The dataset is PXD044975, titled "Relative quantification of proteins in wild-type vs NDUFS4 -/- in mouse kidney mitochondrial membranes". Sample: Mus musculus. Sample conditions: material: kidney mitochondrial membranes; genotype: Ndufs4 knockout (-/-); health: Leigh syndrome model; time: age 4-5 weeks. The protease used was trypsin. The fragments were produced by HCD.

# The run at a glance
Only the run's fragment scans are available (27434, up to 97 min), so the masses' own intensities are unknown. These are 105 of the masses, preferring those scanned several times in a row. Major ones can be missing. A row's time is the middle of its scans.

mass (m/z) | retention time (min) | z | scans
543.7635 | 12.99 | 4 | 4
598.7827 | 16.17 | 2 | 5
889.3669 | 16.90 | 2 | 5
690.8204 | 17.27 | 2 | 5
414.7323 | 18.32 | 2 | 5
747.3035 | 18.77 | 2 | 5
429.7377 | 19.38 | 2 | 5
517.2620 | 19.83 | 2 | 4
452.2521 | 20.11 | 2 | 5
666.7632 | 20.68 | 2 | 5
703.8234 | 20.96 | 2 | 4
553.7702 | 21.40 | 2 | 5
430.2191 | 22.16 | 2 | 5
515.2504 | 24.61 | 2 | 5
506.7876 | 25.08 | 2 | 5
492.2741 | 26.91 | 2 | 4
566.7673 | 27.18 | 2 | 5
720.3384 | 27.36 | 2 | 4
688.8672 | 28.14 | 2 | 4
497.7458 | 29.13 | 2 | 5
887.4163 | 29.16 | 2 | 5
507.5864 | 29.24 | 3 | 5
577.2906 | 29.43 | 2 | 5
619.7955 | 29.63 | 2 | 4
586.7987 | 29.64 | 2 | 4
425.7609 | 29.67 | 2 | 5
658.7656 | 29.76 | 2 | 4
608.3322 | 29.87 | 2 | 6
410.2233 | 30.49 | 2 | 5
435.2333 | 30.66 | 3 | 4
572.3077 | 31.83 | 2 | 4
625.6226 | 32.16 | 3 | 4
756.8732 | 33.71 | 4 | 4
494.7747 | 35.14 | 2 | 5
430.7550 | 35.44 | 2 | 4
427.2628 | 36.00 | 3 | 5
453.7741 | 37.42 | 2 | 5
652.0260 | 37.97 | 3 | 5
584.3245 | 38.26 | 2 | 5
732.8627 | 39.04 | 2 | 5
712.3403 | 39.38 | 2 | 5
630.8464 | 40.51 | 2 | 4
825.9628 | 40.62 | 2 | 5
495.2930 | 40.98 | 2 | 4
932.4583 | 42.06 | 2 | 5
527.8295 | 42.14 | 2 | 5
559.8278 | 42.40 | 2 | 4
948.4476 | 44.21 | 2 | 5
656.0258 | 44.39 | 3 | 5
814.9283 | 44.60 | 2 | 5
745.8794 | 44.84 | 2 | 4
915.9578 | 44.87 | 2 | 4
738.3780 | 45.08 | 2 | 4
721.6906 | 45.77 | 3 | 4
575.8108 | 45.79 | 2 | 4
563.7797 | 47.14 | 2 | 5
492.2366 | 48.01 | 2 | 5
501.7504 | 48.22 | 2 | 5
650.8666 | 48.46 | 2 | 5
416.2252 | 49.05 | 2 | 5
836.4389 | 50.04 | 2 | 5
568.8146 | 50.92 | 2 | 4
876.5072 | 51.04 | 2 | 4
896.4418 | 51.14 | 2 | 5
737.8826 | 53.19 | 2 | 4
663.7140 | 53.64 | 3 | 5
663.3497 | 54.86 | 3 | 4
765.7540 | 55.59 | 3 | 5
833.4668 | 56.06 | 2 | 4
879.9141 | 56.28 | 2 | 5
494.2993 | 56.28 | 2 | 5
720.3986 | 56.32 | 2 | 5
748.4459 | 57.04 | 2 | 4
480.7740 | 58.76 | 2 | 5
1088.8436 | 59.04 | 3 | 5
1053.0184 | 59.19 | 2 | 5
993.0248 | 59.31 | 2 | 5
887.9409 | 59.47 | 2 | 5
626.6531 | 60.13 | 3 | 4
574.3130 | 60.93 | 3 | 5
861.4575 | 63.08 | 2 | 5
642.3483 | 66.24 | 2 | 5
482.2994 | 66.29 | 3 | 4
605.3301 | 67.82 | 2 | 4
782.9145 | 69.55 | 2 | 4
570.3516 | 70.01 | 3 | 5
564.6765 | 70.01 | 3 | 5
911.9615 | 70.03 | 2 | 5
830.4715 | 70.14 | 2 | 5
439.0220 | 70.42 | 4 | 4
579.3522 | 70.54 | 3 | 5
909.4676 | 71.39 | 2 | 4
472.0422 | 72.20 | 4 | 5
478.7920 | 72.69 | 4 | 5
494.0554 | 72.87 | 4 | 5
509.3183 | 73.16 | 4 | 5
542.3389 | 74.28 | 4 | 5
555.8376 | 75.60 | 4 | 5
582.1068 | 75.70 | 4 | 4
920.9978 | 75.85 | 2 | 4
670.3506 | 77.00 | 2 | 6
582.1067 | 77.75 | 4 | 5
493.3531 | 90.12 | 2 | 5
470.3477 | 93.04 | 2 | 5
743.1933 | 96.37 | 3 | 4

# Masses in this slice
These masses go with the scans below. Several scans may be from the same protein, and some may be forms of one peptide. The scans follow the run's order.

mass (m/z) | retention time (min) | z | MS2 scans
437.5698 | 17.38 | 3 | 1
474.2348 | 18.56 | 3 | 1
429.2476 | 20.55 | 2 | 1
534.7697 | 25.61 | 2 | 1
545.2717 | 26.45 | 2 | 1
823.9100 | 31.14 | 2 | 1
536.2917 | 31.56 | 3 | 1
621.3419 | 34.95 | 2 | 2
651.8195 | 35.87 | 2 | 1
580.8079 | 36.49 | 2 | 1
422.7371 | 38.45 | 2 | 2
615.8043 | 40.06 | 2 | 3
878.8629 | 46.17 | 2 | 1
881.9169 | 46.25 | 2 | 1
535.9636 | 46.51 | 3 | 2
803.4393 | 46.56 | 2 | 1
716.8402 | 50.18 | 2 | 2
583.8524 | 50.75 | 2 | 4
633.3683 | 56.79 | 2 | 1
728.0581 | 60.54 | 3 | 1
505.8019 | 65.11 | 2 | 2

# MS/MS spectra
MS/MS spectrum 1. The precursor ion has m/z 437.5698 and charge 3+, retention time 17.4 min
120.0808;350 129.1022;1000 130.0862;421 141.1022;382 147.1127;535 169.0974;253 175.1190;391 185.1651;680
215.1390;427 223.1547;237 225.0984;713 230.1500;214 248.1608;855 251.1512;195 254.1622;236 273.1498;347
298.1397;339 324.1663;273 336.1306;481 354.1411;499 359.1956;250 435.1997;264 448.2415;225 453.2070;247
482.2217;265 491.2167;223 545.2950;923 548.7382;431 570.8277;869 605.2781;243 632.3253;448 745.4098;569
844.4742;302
Leading candidate: IESHVLSPAETK - confident, 99%
Peak identities:
129.10	y1-H2O
130.09	y1-NH3
147.11	y1
215.14	a2
230.15	y2-H2O
248.16	y2
273.15	y5^2
298.14	PAE internal
324.17	SHV internal
336.13	ESH-H2O internal
354.14	ESH internal
359.20	y3-H2O
448.24	y4
453.21	ESHV internal
545.30	y5
632.33	y6
745.41	y7
844.47	y8

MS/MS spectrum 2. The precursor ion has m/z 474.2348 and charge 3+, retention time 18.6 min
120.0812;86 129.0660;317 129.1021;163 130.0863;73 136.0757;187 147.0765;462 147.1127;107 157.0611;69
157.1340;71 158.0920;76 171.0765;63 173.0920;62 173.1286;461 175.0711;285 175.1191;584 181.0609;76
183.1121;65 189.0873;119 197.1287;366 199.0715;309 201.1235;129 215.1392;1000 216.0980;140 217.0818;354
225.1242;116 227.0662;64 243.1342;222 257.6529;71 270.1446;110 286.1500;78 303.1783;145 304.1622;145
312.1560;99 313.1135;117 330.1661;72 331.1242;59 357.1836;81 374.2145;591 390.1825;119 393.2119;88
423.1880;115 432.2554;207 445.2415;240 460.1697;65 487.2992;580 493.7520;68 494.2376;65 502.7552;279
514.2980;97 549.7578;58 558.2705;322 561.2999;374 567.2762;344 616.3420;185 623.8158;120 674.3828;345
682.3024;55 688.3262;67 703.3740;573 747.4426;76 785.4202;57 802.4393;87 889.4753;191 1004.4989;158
Leading candidate: SSLEDSQIEKER - confident, 99%
Peak identities:
147.08	a2
157.06	b2-H2O
158.09	y1-NH3
175.07	b2
175.12	y1
270.14	b3-H2O
286.15	y2-H2O
304.16	y2
312.16	SLE-H2O internal
313.11	DSQ-H2O internal
330.17	SLE internal
331.12	DSQ internal
393.21	y6-NH3^2
432.26	y3
445.24	y7^2
460.17	EDSQ internal
493.75	y8-H2O^2
494.24	y8-NH3^2
502.76	y8^2
558.27	y9-H2O^2
561.30	y4
567.28	y9^2
623.82	y10^2
674.38	y5
785.42	y6-NH3
802.44	y6
889.48	y7
1004.50	y8

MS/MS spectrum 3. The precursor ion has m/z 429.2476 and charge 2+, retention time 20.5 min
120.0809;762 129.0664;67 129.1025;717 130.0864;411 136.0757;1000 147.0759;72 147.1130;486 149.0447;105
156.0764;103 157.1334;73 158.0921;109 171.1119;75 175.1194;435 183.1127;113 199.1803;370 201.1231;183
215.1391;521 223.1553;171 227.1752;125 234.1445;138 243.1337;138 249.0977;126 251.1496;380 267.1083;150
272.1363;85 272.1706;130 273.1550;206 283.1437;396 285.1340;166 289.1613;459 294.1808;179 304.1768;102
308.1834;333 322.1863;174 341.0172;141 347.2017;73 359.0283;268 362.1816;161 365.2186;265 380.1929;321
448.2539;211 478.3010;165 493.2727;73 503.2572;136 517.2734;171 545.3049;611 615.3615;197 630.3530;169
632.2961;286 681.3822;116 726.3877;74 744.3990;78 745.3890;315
Leading candidate: LEHLAFK - confident, 99%
Peak identities:
120.08	immonium F
129.10	y1-H2O
130.09	y1-NH3
147.11	y1
215.14	a2
243.13	b2
294.18	y2
308.18	y5^2
322.19	HLA internal
362.18	b3-H2O
365.22	y3
380.19	b3
478.30	y4
493.27	b4
615.36	y5
726.39	y6-H2O
744.40	y6

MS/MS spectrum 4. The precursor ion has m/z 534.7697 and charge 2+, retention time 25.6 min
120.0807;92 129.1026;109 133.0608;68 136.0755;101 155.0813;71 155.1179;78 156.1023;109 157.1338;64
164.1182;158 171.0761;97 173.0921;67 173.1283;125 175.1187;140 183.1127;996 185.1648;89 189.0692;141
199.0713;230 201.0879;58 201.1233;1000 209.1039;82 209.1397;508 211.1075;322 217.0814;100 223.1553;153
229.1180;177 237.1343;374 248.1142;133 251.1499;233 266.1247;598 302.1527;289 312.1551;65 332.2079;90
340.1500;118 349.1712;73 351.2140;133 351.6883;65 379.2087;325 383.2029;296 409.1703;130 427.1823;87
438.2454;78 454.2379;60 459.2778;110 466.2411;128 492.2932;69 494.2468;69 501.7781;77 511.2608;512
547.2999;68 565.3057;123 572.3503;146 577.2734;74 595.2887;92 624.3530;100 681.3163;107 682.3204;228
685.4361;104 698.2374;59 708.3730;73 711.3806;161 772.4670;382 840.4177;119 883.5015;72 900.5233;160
Leading candidate: EVESIGAHLN - confident, 99%
Peak identities:
133.06	y1
201.12	a2
211.11	b2-H2O
229.12	b2
266.12	GAH internal
340.15	b3-H2O
379.21	IGAH internal
383.20	y3
427.18	b4-H2O
454.24	y4
511.26	y5
624.35	y6
711.38	y7
840.42	y8

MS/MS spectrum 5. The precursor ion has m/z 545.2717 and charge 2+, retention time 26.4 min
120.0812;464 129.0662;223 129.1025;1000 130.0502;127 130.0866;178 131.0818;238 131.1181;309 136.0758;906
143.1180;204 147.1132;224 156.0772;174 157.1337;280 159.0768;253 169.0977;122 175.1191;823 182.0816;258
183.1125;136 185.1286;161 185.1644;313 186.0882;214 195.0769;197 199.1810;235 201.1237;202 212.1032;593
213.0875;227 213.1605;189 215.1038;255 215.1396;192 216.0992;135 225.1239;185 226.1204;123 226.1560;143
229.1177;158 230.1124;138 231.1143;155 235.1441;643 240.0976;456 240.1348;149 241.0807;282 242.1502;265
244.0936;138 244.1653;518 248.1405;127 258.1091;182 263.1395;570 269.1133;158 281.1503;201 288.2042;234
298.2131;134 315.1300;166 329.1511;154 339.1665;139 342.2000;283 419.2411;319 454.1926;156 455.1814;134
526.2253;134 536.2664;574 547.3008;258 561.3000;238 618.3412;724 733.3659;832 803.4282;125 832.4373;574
Leading candidate: QEVDAQMLR - confident, 99%
Peak identities:
175.12	y1
230.11	a2
240.10	b2-H2O
241.08	b2-NH3
258.11	b2
288.20	y2
315.13	DAQ internal
339.17	b3-H2O
419.24	y3
454.19	b4-H2O
455.18	b4-NH3
536.27	p-H2O^2
547.30	y4
618.34	y5
733.37	y6
832.44	y7

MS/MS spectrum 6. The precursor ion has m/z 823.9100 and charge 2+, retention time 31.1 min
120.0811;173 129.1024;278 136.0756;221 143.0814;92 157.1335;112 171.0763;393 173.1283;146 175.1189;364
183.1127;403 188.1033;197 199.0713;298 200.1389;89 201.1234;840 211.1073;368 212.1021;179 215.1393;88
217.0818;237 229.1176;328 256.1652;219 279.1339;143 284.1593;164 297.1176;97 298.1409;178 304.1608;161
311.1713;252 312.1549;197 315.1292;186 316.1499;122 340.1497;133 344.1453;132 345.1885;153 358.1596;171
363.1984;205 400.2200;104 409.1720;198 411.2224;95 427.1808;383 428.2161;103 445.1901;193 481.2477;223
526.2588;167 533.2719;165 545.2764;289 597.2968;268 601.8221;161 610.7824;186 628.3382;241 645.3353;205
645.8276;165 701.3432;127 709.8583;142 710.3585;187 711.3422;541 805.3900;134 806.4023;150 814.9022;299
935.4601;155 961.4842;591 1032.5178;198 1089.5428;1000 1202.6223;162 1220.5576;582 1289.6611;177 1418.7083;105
Against scan 4, the neutral mass is about 578.28 Da heavier. Shared peaks include that scan's b2. Moved by the same mass: scan 4's y1 to 711.34 (y6 here), y3 to 961.48 (y8 here), y4 to 1032.52 (y9 here), y5 to 1089.54 (y10 here), y6 to 1202.62 (y11 here).
Leading candidate: EVESIGAHLNAYSTR - confident, 99%
Peak identities:
136.08	immonium Y
175.12	y1
199.07	ES-H2O internal
201.12	a2
211.11	b2-H2O
217.08	ES internal
229.12	b2
298.14	VES-H2O internal
316.15	VES internal
340.15	b3-H2O
345.19	y3-H2O
358.16	b3
363.20	y3
427.18	b4-H2O
445.19	b4
481.25	y8^2
526.26	y4
545.28	y10^2
597.30	y5
601.82	y11^2
645.34	y12^2
701.34	y13-NH3^2
709.86	y13^2
710.36	y13^2 13C
711.34	y6
805.39	b8-H2O
806.40	y7-H2O
814.90	p-H2O^2
961.48	y8
1032.52	y9
1089.54	y10
1202.62	y11
1289.66	y12
1418.71	y13

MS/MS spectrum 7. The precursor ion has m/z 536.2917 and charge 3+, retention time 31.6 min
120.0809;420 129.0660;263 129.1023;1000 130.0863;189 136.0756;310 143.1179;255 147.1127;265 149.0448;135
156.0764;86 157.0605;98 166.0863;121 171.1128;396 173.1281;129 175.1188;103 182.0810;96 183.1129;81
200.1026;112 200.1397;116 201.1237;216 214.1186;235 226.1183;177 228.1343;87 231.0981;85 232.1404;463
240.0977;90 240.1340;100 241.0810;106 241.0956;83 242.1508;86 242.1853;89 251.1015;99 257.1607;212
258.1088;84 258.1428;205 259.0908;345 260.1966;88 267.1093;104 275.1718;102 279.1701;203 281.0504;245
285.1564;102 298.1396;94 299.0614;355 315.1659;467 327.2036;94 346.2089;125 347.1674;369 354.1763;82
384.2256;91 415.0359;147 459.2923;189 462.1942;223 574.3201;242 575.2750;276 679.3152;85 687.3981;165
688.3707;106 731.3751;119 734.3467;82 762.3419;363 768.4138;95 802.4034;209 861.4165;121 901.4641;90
Leading candidate: AGGVEHQQLLDLAQK - confident, 99%
Peak identities:
129.07	b2
129.10	y1-H2O
130.09	y1-NH3
147.11	y1
257.16	y2-H2O
258.14	y2-NH3
275.17	y2
285.16	b4
346.21	y3
459.29	y4
574.32	y5
679.32	b7
687.40	y6
768.41	y14^2

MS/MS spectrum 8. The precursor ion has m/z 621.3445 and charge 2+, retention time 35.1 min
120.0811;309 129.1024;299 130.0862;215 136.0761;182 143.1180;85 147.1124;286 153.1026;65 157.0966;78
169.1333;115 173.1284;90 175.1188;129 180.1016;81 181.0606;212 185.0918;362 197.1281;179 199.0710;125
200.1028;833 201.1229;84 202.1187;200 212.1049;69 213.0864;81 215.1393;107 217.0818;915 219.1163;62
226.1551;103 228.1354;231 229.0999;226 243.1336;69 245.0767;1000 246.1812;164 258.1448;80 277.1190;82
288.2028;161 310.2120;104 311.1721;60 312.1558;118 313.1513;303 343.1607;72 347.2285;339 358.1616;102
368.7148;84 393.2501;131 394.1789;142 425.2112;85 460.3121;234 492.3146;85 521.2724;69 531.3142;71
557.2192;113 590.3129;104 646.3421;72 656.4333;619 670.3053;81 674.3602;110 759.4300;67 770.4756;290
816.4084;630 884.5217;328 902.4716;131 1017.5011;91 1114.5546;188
Leading candidate: DEINNPVLTVK - probable, 90%
Peak identities:
129.10	y1-H2O
130.09	y1-NH3
147.11	y1
217.08	a2
245.08	b2
246.18	y2
310.21	PVL internal
311.17	NPV internal
347.23	y3
358.16	b3
425.21	NNPV internal
460.31	y4
656.43	y6
770.48	y7
884.52	y8

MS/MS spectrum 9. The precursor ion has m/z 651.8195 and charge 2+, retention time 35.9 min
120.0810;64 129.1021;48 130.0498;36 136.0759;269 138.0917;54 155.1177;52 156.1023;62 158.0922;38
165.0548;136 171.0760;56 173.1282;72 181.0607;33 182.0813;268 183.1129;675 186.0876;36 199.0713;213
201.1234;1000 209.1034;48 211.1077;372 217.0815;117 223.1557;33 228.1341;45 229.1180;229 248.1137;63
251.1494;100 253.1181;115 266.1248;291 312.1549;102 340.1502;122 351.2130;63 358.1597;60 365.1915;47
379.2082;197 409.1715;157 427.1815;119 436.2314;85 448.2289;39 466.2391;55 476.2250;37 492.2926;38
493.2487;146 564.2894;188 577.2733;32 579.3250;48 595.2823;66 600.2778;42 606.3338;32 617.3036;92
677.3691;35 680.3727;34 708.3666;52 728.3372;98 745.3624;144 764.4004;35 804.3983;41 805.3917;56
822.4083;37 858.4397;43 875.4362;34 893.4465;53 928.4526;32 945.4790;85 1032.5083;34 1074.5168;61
Relative to scan 4, the neutral mass is about 234.10 Da heavier. Shared peaks include scan 4's b2. Moved by the same mass: that scan's y3 to 617.30 (y5 here), y5 to 745.36 (y7 here), y6 to 858.44 (y8 here), y7 to 945.48 (y9 here), y8 to 1074.52 (y10 here).
Leading candidate: EVESIGAHLNAY - confident, 99%
Peak identities:
136.08	immonium Y
158.09	NA-CO internal
182.08	y1
186.09	NA internal
199.07	ES-H2O internal
201.12	a2
209.10	AH internal
211.11	b2-H2O
217.08	ES internal
223.16	HL-CO internal
228.13	LN internal
229.12	b2
251.15	HL internal
253.12	y2
266.12	GAH internal
340.15	b3-H2O
358.16	b3
365.19	HLN internal
379.21	IGAH internal
427.18	b4-H2O
436.23	AHLN internal
600.28	y5-NH3
617.30	y5
728.34	y7-NH3
745.36	y7
858.44	y8
928.45	y9-NH3
945.48	y9
1032.51	b10-H2O
1074.52	y10

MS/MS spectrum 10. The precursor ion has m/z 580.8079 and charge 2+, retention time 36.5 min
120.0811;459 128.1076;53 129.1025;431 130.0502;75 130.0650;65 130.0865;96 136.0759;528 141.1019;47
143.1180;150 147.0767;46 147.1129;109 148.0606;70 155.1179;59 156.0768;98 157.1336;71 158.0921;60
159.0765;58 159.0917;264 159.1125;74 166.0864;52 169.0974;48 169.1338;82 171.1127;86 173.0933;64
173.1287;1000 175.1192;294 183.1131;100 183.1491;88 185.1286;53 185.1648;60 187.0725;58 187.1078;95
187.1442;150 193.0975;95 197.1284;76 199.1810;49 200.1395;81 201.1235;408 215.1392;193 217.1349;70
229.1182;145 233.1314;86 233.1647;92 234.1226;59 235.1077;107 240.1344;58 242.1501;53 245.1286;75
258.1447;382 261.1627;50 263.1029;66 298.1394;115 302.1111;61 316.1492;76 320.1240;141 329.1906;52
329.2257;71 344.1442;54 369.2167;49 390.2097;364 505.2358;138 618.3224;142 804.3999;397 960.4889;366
Leading candidate: TVGVWIDAGSR - confident, 99%
Peak identities:
158.09	y1-NH3
159.08	DA-CO internal
159.09	immonium W
173.13	a2
175.12	y1
183.11	b2-H2O
187.07	DA internal
201.12	b2
229.12	ID internal
240.13	b3-H2O
258.14	b3
390.21	y4
505.24	y5
618.32	y6
804.40	y7
960.49	y9

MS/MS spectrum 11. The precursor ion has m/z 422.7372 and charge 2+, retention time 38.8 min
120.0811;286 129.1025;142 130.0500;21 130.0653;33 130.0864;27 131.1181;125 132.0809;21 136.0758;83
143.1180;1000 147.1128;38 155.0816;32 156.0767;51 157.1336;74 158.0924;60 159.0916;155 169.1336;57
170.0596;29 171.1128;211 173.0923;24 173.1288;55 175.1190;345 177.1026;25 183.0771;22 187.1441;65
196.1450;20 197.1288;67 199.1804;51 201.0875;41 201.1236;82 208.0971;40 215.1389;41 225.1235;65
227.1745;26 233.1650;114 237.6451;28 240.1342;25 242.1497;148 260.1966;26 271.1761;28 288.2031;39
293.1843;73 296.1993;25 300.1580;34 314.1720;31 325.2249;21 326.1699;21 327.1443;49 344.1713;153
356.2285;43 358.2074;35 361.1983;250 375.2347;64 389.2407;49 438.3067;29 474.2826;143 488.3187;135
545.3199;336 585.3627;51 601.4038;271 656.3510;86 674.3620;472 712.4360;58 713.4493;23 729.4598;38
Leading candidate: GLEAIWR - confident, 98%
Peak identities:
143.12	a2
158.09	y1-NH3
159.09	immonium W
171.11	b2
173.09	EA-CO internal
175.12	y1
183.08	EA-H2O internal
201.09	EA internal
300.16	b3
314.17	LEA internal
344.17	y2-NH3
361.20	y2
474.28	y3
545.32	y4
656.35	y5-H2O
674.36	y5

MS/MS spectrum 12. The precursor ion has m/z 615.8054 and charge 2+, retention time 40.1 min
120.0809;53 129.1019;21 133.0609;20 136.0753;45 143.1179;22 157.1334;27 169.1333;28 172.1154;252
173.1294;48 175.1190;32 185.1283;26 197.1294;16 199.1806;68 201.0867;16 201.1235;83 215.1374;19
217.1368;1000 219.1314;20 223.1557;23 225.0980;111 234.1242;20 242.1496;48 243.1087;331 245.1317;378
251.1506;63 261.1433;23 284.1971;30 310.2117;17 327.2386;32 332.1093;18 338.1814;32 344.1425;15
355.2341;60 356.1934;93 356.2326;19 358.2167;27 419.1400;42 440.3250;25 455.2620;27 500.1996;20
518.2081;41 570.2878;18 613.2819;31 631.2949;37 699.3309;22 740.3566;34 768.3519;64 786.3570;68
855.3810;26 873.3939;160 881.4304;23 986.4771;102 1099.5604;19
Leading candidate: MLISSEDVLHS - confident, 99%
Peak identities:
173.13	IS-CO internal
201.12	IS internal
217.14	a2
223.16	LH-CO internal
225.10	y2-H2O
243.11	y2
245.13	b2
251.15	LH internal
332.11	SED internal
338.18	y3-H2O
344.14	EDV internal
356.19	y3
358.22	b3
419.14	SSED internal
455.26	y4
570.29	y5
699.33	y6
768.35	y7-H2O
786.36	y7
855.38	y8-H2O
873.39	y8
986.48	y9
1099.56	y10

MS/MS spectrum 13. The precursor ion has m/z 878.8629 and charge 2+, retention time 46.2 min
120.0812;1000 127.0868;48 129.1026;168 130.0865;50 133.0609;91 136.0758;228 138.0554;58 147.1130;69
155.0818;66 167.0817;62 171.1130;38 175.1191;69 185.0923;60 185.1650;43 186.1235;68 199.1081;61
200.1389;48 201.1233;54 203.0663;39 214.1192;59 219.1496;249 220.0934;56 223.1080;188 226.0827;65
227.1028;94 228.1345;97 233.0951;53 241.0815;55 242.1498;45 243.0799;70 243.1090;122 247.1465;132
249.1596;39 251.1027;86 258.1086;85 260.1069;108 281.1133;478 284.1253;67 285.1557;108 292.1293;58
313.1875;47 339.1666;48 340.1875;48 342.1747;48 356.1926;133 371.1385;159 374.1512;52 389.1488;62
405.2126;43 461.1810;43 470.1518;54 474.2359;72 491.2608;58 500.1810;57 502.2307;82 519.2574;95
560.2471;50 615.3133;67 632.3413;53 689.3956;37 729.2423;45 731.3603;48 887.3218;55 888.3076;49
Leading candidate: EMQENDASMQNVVFD - possible, 60%
Peak identities:
120.08	immonium F
233.10	a2
243.08	b2-H2O
281.11	y2
313.19	NVV internal
342.17	QNV internal
371.14	b3-H2O
374.15	MQN internal
389.15	b3
461.18	SMQN internal
500.18	b4-H2O
729.24	b6-H2O
887.32	b8-H2O
888.31	b8-NH3

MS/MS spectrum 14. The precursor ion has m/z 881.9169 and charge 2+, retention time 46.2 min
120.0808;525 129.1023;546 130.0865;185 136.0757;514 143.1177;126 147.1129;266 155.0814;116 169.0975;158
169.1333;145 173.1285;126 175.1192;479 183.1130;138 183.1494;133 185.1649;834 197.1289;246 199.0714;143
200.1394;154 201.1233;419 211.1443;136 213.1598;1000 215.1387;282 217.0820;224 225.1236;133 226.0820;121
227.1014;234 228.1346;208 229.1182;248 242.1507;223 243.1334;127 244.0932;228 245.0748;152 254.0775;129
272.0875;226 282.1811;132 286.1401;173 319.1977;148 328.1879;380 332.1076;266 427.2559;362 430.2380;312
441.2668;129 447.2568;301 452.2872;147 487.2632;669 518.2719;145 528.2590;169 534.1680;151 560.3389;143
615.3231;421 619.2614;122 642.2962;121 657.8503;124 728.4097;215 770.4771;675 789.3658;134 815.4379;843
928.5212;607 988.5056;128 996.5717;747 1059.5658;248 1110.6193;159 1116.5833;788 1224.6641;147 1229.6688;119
Leading candidate: DSSEDLGMLSIQGPASR - confident, 99%
Peak identities:
175.12	y1
272.09	b3-H2O
286.14	DLG internal
332.11	SED internal
430.24	y4
487.26	y5
534.17	b5
615.32	y6
728.41	y7
815.44	y8
928.52	y9
1059.57	y10
1116.58	y11
1229.67	y12

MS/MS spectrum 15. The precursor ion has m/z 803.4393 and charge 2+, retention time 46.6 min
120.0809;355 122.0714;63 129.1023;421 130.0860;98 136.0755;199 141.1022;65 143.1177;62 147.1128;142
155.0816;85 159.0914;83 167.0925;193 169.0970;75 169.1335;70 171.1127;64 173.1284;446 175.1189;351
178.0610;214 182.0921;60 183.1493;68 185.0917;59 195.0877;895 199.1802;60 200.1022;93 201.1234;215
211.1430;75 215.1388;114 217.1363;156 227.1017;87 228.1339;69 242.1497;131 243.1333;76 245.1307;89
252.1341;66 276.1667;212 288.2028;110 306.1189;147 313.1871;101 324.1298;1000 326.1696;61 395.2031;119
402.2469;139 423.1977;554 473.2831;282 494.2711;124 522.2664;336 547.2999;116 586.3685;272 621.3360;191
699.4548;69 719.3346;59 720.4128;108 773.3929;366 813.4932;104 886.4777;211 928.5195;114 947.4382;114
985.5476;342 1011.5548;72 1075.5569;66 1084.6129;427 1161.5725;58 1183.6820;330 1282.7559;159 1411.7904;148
Leading candidate: GHEVVVVIPEVSWR - confident, 99%
Peak identities:
159.09	immonium W
167.09	a2
175.12	y1
183.15	IP-CO internal
195.09	b2
211.14	IP internal
227.10	PE internal
306.12	b3-H2O
324.13	b3
326.17	PEV internal
395.20	a4
423.20	b4
494.27	a5
522.27	b5
547.30	y4
621.34	b6
773.39	y6
886.48	y7
985.55	y8
1084.61	y9
1183.68	y10
1282.76	y11
1411.79	y12
Apparently also in the isolation window: QAIMTILDQEADTR/2 at m/z 802.90, with b2 200.10, y2 276.17, b3 313.19, y6 719.33, y8 947.44, y10 1161.57

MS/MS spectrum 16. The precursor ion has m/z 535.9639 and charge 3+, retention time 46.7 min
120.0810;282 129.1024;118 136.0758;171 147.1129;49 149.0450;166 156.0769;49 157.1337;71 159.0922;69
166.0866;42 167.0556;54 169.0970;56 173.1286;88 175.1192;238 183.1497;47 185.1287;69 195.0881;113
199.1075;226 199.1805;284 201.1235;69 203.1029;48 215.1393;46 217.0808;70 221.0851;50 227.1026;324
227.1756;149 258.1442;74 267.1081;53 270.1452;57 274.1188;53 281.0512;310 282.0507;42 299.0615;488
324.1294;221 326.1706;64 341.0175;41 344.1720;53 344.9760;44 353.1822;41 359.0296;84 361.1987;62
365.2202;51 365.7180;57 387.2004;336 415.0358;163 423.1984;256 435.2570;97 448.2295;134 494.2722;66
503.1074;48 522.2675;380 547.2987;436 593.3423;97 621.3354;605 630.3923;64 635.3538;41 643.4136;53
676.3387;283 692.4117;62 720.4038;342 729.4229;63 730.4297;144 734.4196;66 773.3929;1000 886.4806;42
Same neutral mass as scan 15, in a different charge state and at about the same time. Shared peaks include that scan's b3, b4, b5, b6, y1, y4, y6 and y7.
Leading candidate: GHEVVVVIPEVSWR - confident, 99%
Peak identities:
159.09	immonium W
175.12	y1
195.09	b2
199.11	PE-CO internal
227.10	PE internal
267.11	HE internal
274.12	SW internal
324.13	b3
326.17	PEV internal
344.17	y2-NH3
361.20	y2
387.20	y6^2
423.20	b4
448.23	y3
494.27	a5
522.27	b5
547.30	y4
593.34	a6
621.34	b6
676.34	y5
692.41	a7
720.40	b7
773.39	y6
886.48	y7

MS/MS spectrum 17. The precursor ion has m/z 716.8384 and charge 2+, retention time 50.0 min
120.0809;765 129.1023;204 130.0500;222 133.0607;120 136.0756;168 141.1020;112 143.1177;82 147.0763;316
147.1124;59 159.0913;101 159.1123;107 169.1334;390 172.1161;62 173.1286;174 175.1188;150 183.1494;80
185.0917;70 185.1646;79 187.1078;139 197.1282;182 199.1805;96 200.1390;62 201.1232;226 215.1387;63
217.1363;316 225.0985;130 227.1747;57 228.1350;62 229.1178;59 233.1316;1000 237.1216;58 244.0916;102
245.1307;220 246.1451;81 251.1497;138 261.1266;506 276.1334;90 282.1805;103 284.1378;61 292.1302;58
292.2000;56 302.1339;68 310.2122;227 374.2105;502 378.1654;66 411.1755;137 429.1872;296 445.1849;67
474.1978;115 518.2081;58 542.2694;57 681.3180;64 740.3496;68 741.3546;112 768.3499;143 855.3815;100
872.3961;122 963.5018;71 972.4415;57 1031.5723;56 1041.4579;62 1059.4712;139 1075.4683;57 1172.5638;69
Leading candidate: M[+15.9949]LISSEDVLHSW - probable, 90%
Peak identities:
159.09	immonium W
197.13	b2-CH4SO
233.13	a2
261.13	b2
292.13	y2
310.21	b3-CH4SO
374.21	b3
411.18	y3-H2O
429.19	y3
542.27	y4
972.44	y8
1041.46	y9-H2O
1059.47	y9
1172.56	y10

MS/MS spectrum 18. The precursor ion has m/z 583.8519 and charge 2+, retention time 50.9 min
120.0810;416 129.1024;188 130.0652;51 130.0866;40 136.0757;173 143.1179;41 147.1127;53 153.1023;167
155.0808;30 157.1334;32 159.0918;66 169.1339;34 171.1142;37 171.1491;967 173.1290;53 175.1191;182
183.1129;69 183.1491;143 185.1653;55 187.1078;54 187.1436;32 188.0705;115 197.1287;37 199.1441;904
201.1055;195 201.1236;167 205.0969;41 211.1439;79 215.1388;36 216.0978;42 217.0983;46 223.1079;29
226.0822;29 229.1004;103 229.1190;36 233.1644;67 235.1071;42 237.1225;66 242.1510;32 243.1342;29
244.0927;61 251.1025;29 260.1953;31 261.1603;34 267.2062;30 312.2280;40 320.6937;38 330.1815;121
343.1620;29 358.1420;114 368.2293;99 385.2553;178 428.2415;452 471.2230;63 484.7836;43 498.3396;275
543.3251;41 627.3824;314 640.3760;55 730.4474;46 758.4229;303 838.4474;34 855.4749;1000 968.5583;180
Leading candidate: VVLPMELPIR - confident, 99%
Peak identities:
171.15	a2
175.12	y1
183.15	LP-CO internal
199.14	b2
201.11	PM-CO internal
211.14	LP internal
215.14	EL-CO internal
229.10	PM internal
243.13	EL internal
312.23	b3
358.14	PME internal
368.23	y3-NH3
385.26	y3
428.24	y7^2
484.78	y8^2
498.34	y4
627.38	y5
758.42	y6
838.45	y7-NH3
855.47	y7
968.56	y8

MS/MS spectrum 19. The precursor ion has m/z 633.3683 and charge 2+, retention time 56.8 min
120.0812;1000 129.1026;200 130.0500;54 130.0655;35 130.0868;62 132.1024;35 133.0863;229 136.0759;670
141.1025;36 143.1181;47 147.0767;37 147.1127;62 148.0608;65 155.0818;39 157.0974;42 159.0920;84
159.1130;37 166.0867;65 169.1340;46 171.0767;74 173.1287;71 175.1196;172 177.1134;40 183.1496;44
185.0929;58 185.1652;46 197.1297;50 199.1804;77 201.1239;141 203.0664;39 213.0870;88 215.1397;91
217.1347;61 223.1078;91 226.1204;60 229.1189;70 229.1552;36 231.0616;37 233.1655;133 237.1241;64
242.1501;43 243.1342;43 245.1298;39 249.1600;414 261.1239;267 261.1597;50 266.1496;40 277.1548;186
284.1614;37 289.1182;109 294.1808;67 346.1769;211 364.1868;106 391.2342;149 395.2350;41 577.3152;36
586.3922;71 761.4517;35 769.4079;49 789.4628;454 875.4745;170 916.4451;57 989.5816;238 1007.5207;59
Leading candidate: YLSLPSVIFAR - probable, 85%
Peak identities:
120.08	immonium F
136.08	immonium Y
157.10	PS-CO internal
173.13	LS-CO internal
175.12	y1
185.09	PS internal
201.12	LS internal
233.17	IF-CO internal
249.16	a2
261.16	IF internal
266.15	PSV-H2O internal
277.15	b2
284.16	PSV internal
346.18	b3-H2O
364.19	b3
395.24	y7^2
789.46	y7
989.58	y9

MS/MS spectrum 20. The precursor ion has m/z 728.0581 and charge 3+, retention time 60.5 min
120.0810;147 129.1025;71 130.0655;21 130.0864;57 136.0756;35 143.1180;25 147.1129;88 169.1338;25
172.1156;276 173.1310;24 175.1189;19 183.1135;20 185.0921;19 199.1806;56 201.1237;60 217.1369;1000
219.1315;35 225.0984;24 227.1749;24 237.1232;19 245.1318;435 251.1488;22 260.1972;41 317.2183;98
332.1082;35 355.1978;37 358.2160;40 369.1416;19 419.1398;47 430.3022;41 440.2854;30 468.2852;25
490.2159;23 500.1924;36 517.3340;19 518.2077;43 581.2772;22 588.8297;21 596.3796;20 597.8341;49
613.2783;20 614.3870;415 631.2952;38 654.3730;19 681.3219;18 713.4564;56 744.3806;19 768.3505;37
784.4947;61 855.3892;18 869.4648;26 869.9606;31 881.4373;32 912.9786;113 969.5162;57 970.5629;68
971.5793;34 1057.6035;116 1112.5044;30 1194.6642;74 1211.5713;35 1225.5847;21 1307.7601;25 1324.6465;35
Compared with scan 12, this peptide measures about 951.56 Da heavier. Shared peaks include that scan's b2 and b3. Shifted by that mass: scan 12's y2 to 1194.66 (y11 here).
Leading candidate: MLISSEDVLHSWAVPSLGLK - confident, 99%
Peak identities:
129.10	y1-H2O
130.09	y1-NH3
147.11	y1
183.11	IS-H2O internal
185.09	PS internal
199.18	LI-CO internal
201.12	IS internal
217.14	a2
225.10	HS internal
227.17	LI internal
245.13	b2
251.15	LH internal
260.20	y2
317.22	y3
332.11	SED internal
355.20	AVPS internal
358.22	b3
419.14	SSED internal
430.30	y4
468.29	PSLGL internal
517.33	y5
588.83	y11-H2O^2
596.38	y6-H2O
597.83	y11^2
614.39	y6
654.37	y12^2
713.46	y7
784.49	y8
869.46	y16^2
869.96	y16^2 13C
912.98	y17^2
969.52	y18^2
970.56	y9
1057.60	y10
1194.66	y11

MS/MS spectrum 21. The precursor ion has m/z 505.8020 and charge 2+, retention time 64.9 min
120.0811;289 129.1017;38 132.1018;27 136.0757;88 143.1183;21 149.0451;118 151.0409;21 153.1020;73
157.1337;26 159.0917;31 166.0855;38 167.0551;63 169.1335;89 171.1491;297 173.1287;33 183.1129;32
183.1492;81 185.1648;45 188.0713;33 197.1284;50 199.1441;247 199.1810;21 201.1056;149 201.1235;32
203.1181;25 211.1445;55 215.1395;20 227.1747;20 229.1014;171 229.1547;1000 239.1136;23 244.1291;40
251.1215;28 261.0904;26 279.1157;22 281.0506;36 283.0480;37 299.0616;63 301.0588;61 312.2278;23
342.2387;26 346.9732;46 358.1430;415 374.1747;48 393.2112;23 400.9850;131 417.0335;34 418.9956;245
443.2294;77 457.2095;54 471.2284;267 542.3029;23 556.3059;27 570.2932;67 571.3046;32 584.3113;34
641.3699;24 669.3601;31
Relative to scan 18, the neutral mass is about 156.10 Da lighter. Shared peaks include that scan's b2 and b3. Moved by the same mass: that scan's y3 to 229.15 (y2 here), y4 to 342.24 (y3 here).
Leading candidate: VVLPMELPI - confident, 98%
Peak identities:
132.10	y1
171.15	a2
199.14	b2
211.14	y2-H2O
229.15	y2
312.23	b3
342.24	y3
358.14	PME internal
374.17	MEL internal
471.23	LPME internal
584.31	y5-H2O
641.37	a6
669.36	b6

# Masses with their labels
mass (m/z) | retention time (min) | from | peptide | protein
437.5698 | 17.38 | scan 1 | IESHVLSPAETK | Sardh
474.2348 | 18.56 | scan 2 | SSLEDSQIEKER | Uqcrc1
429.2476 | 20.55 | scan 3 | LEHLAFK | Uqcrc1
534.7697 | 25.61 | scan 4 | EVESIGAHLN | Uqcrc1
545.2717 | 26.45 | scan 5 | QEVDAQMLR | Uqcrc1
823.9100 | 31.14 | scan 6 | EVESIGAHLNAYSTR | Uqcrc1
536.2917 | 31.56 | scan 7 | AGGVEHQQLLDLAQK | Uqcrc1
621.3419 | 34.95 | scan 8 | DEINNPVLTVK | Mtco2
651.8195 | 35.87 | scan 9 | EVESIGAHLNAY | Uqcrc1
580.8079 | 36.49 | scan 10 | TVGVWIDAGSR | Uqcrc1
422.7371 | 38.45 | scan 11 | GLEAIWR | Sardh
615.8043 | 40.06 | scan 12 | MLISSEDVLHS | Mtco2
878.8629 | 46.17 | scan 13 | EMQENDASMQNVVFD (uncertain) | Uqcrc1, if the peptide is right
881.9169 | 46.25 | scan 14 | DSSEDLGMLSIQGPASR | Sardh
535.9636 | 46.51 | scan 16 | GHEVVVVIPEVSWR | Ugt1a10
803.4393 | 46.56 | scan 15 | GHEVVVVIPEVSWR | Ugt1a10
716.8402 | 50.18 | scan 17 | M[+15.9949]LISSEDVLHSW | Mtco2
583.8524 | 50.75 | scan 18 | VVLPMELPIR | Mtco2
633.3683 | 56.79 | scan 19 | YLSLPSVIFAR | Ugt1a10
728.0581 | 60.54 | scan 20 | MLISSEDVLHSWAVPSLGLK | Mtco2
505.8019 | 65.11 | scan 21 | VVLPMELPI | Mtco2

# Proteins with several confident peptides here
- Scans 1, 11 and 14: 3 peptides of Sarcosine dehydrogenase, mitochondrial (Sardh, Q99LB7). These scans cover residues 178-189, 676-692 and 839-845 of its 919 residues.
- Scans 2, 3, 4, 5, 6, 7, 9 and 10: 8 peptides of Cytochrome b-c1 complex subunit 1, mitochondrial (Uqcrc1, Q9CZ13). These scans cover residues 70-80, 93-99, 112-126, 154-165, 234-248 and 434-442 of its 480 residues. Scan 13 may belong here too.
- Scans 8, 12, 17, 18, 20 and 21: 6 peptides of Cytochrome c oxidase subunit 2 (Mtco2, P00405). These scans cover residues 88-98 and 142-171 of its 227 residues.
- Scans 15, 16 and 19: 2 peptides of UDP-glucuronosyltransferase (Ugt1a10, E9PXN7). These scans cover residues 52-65 and 160-170 of its 530 residues.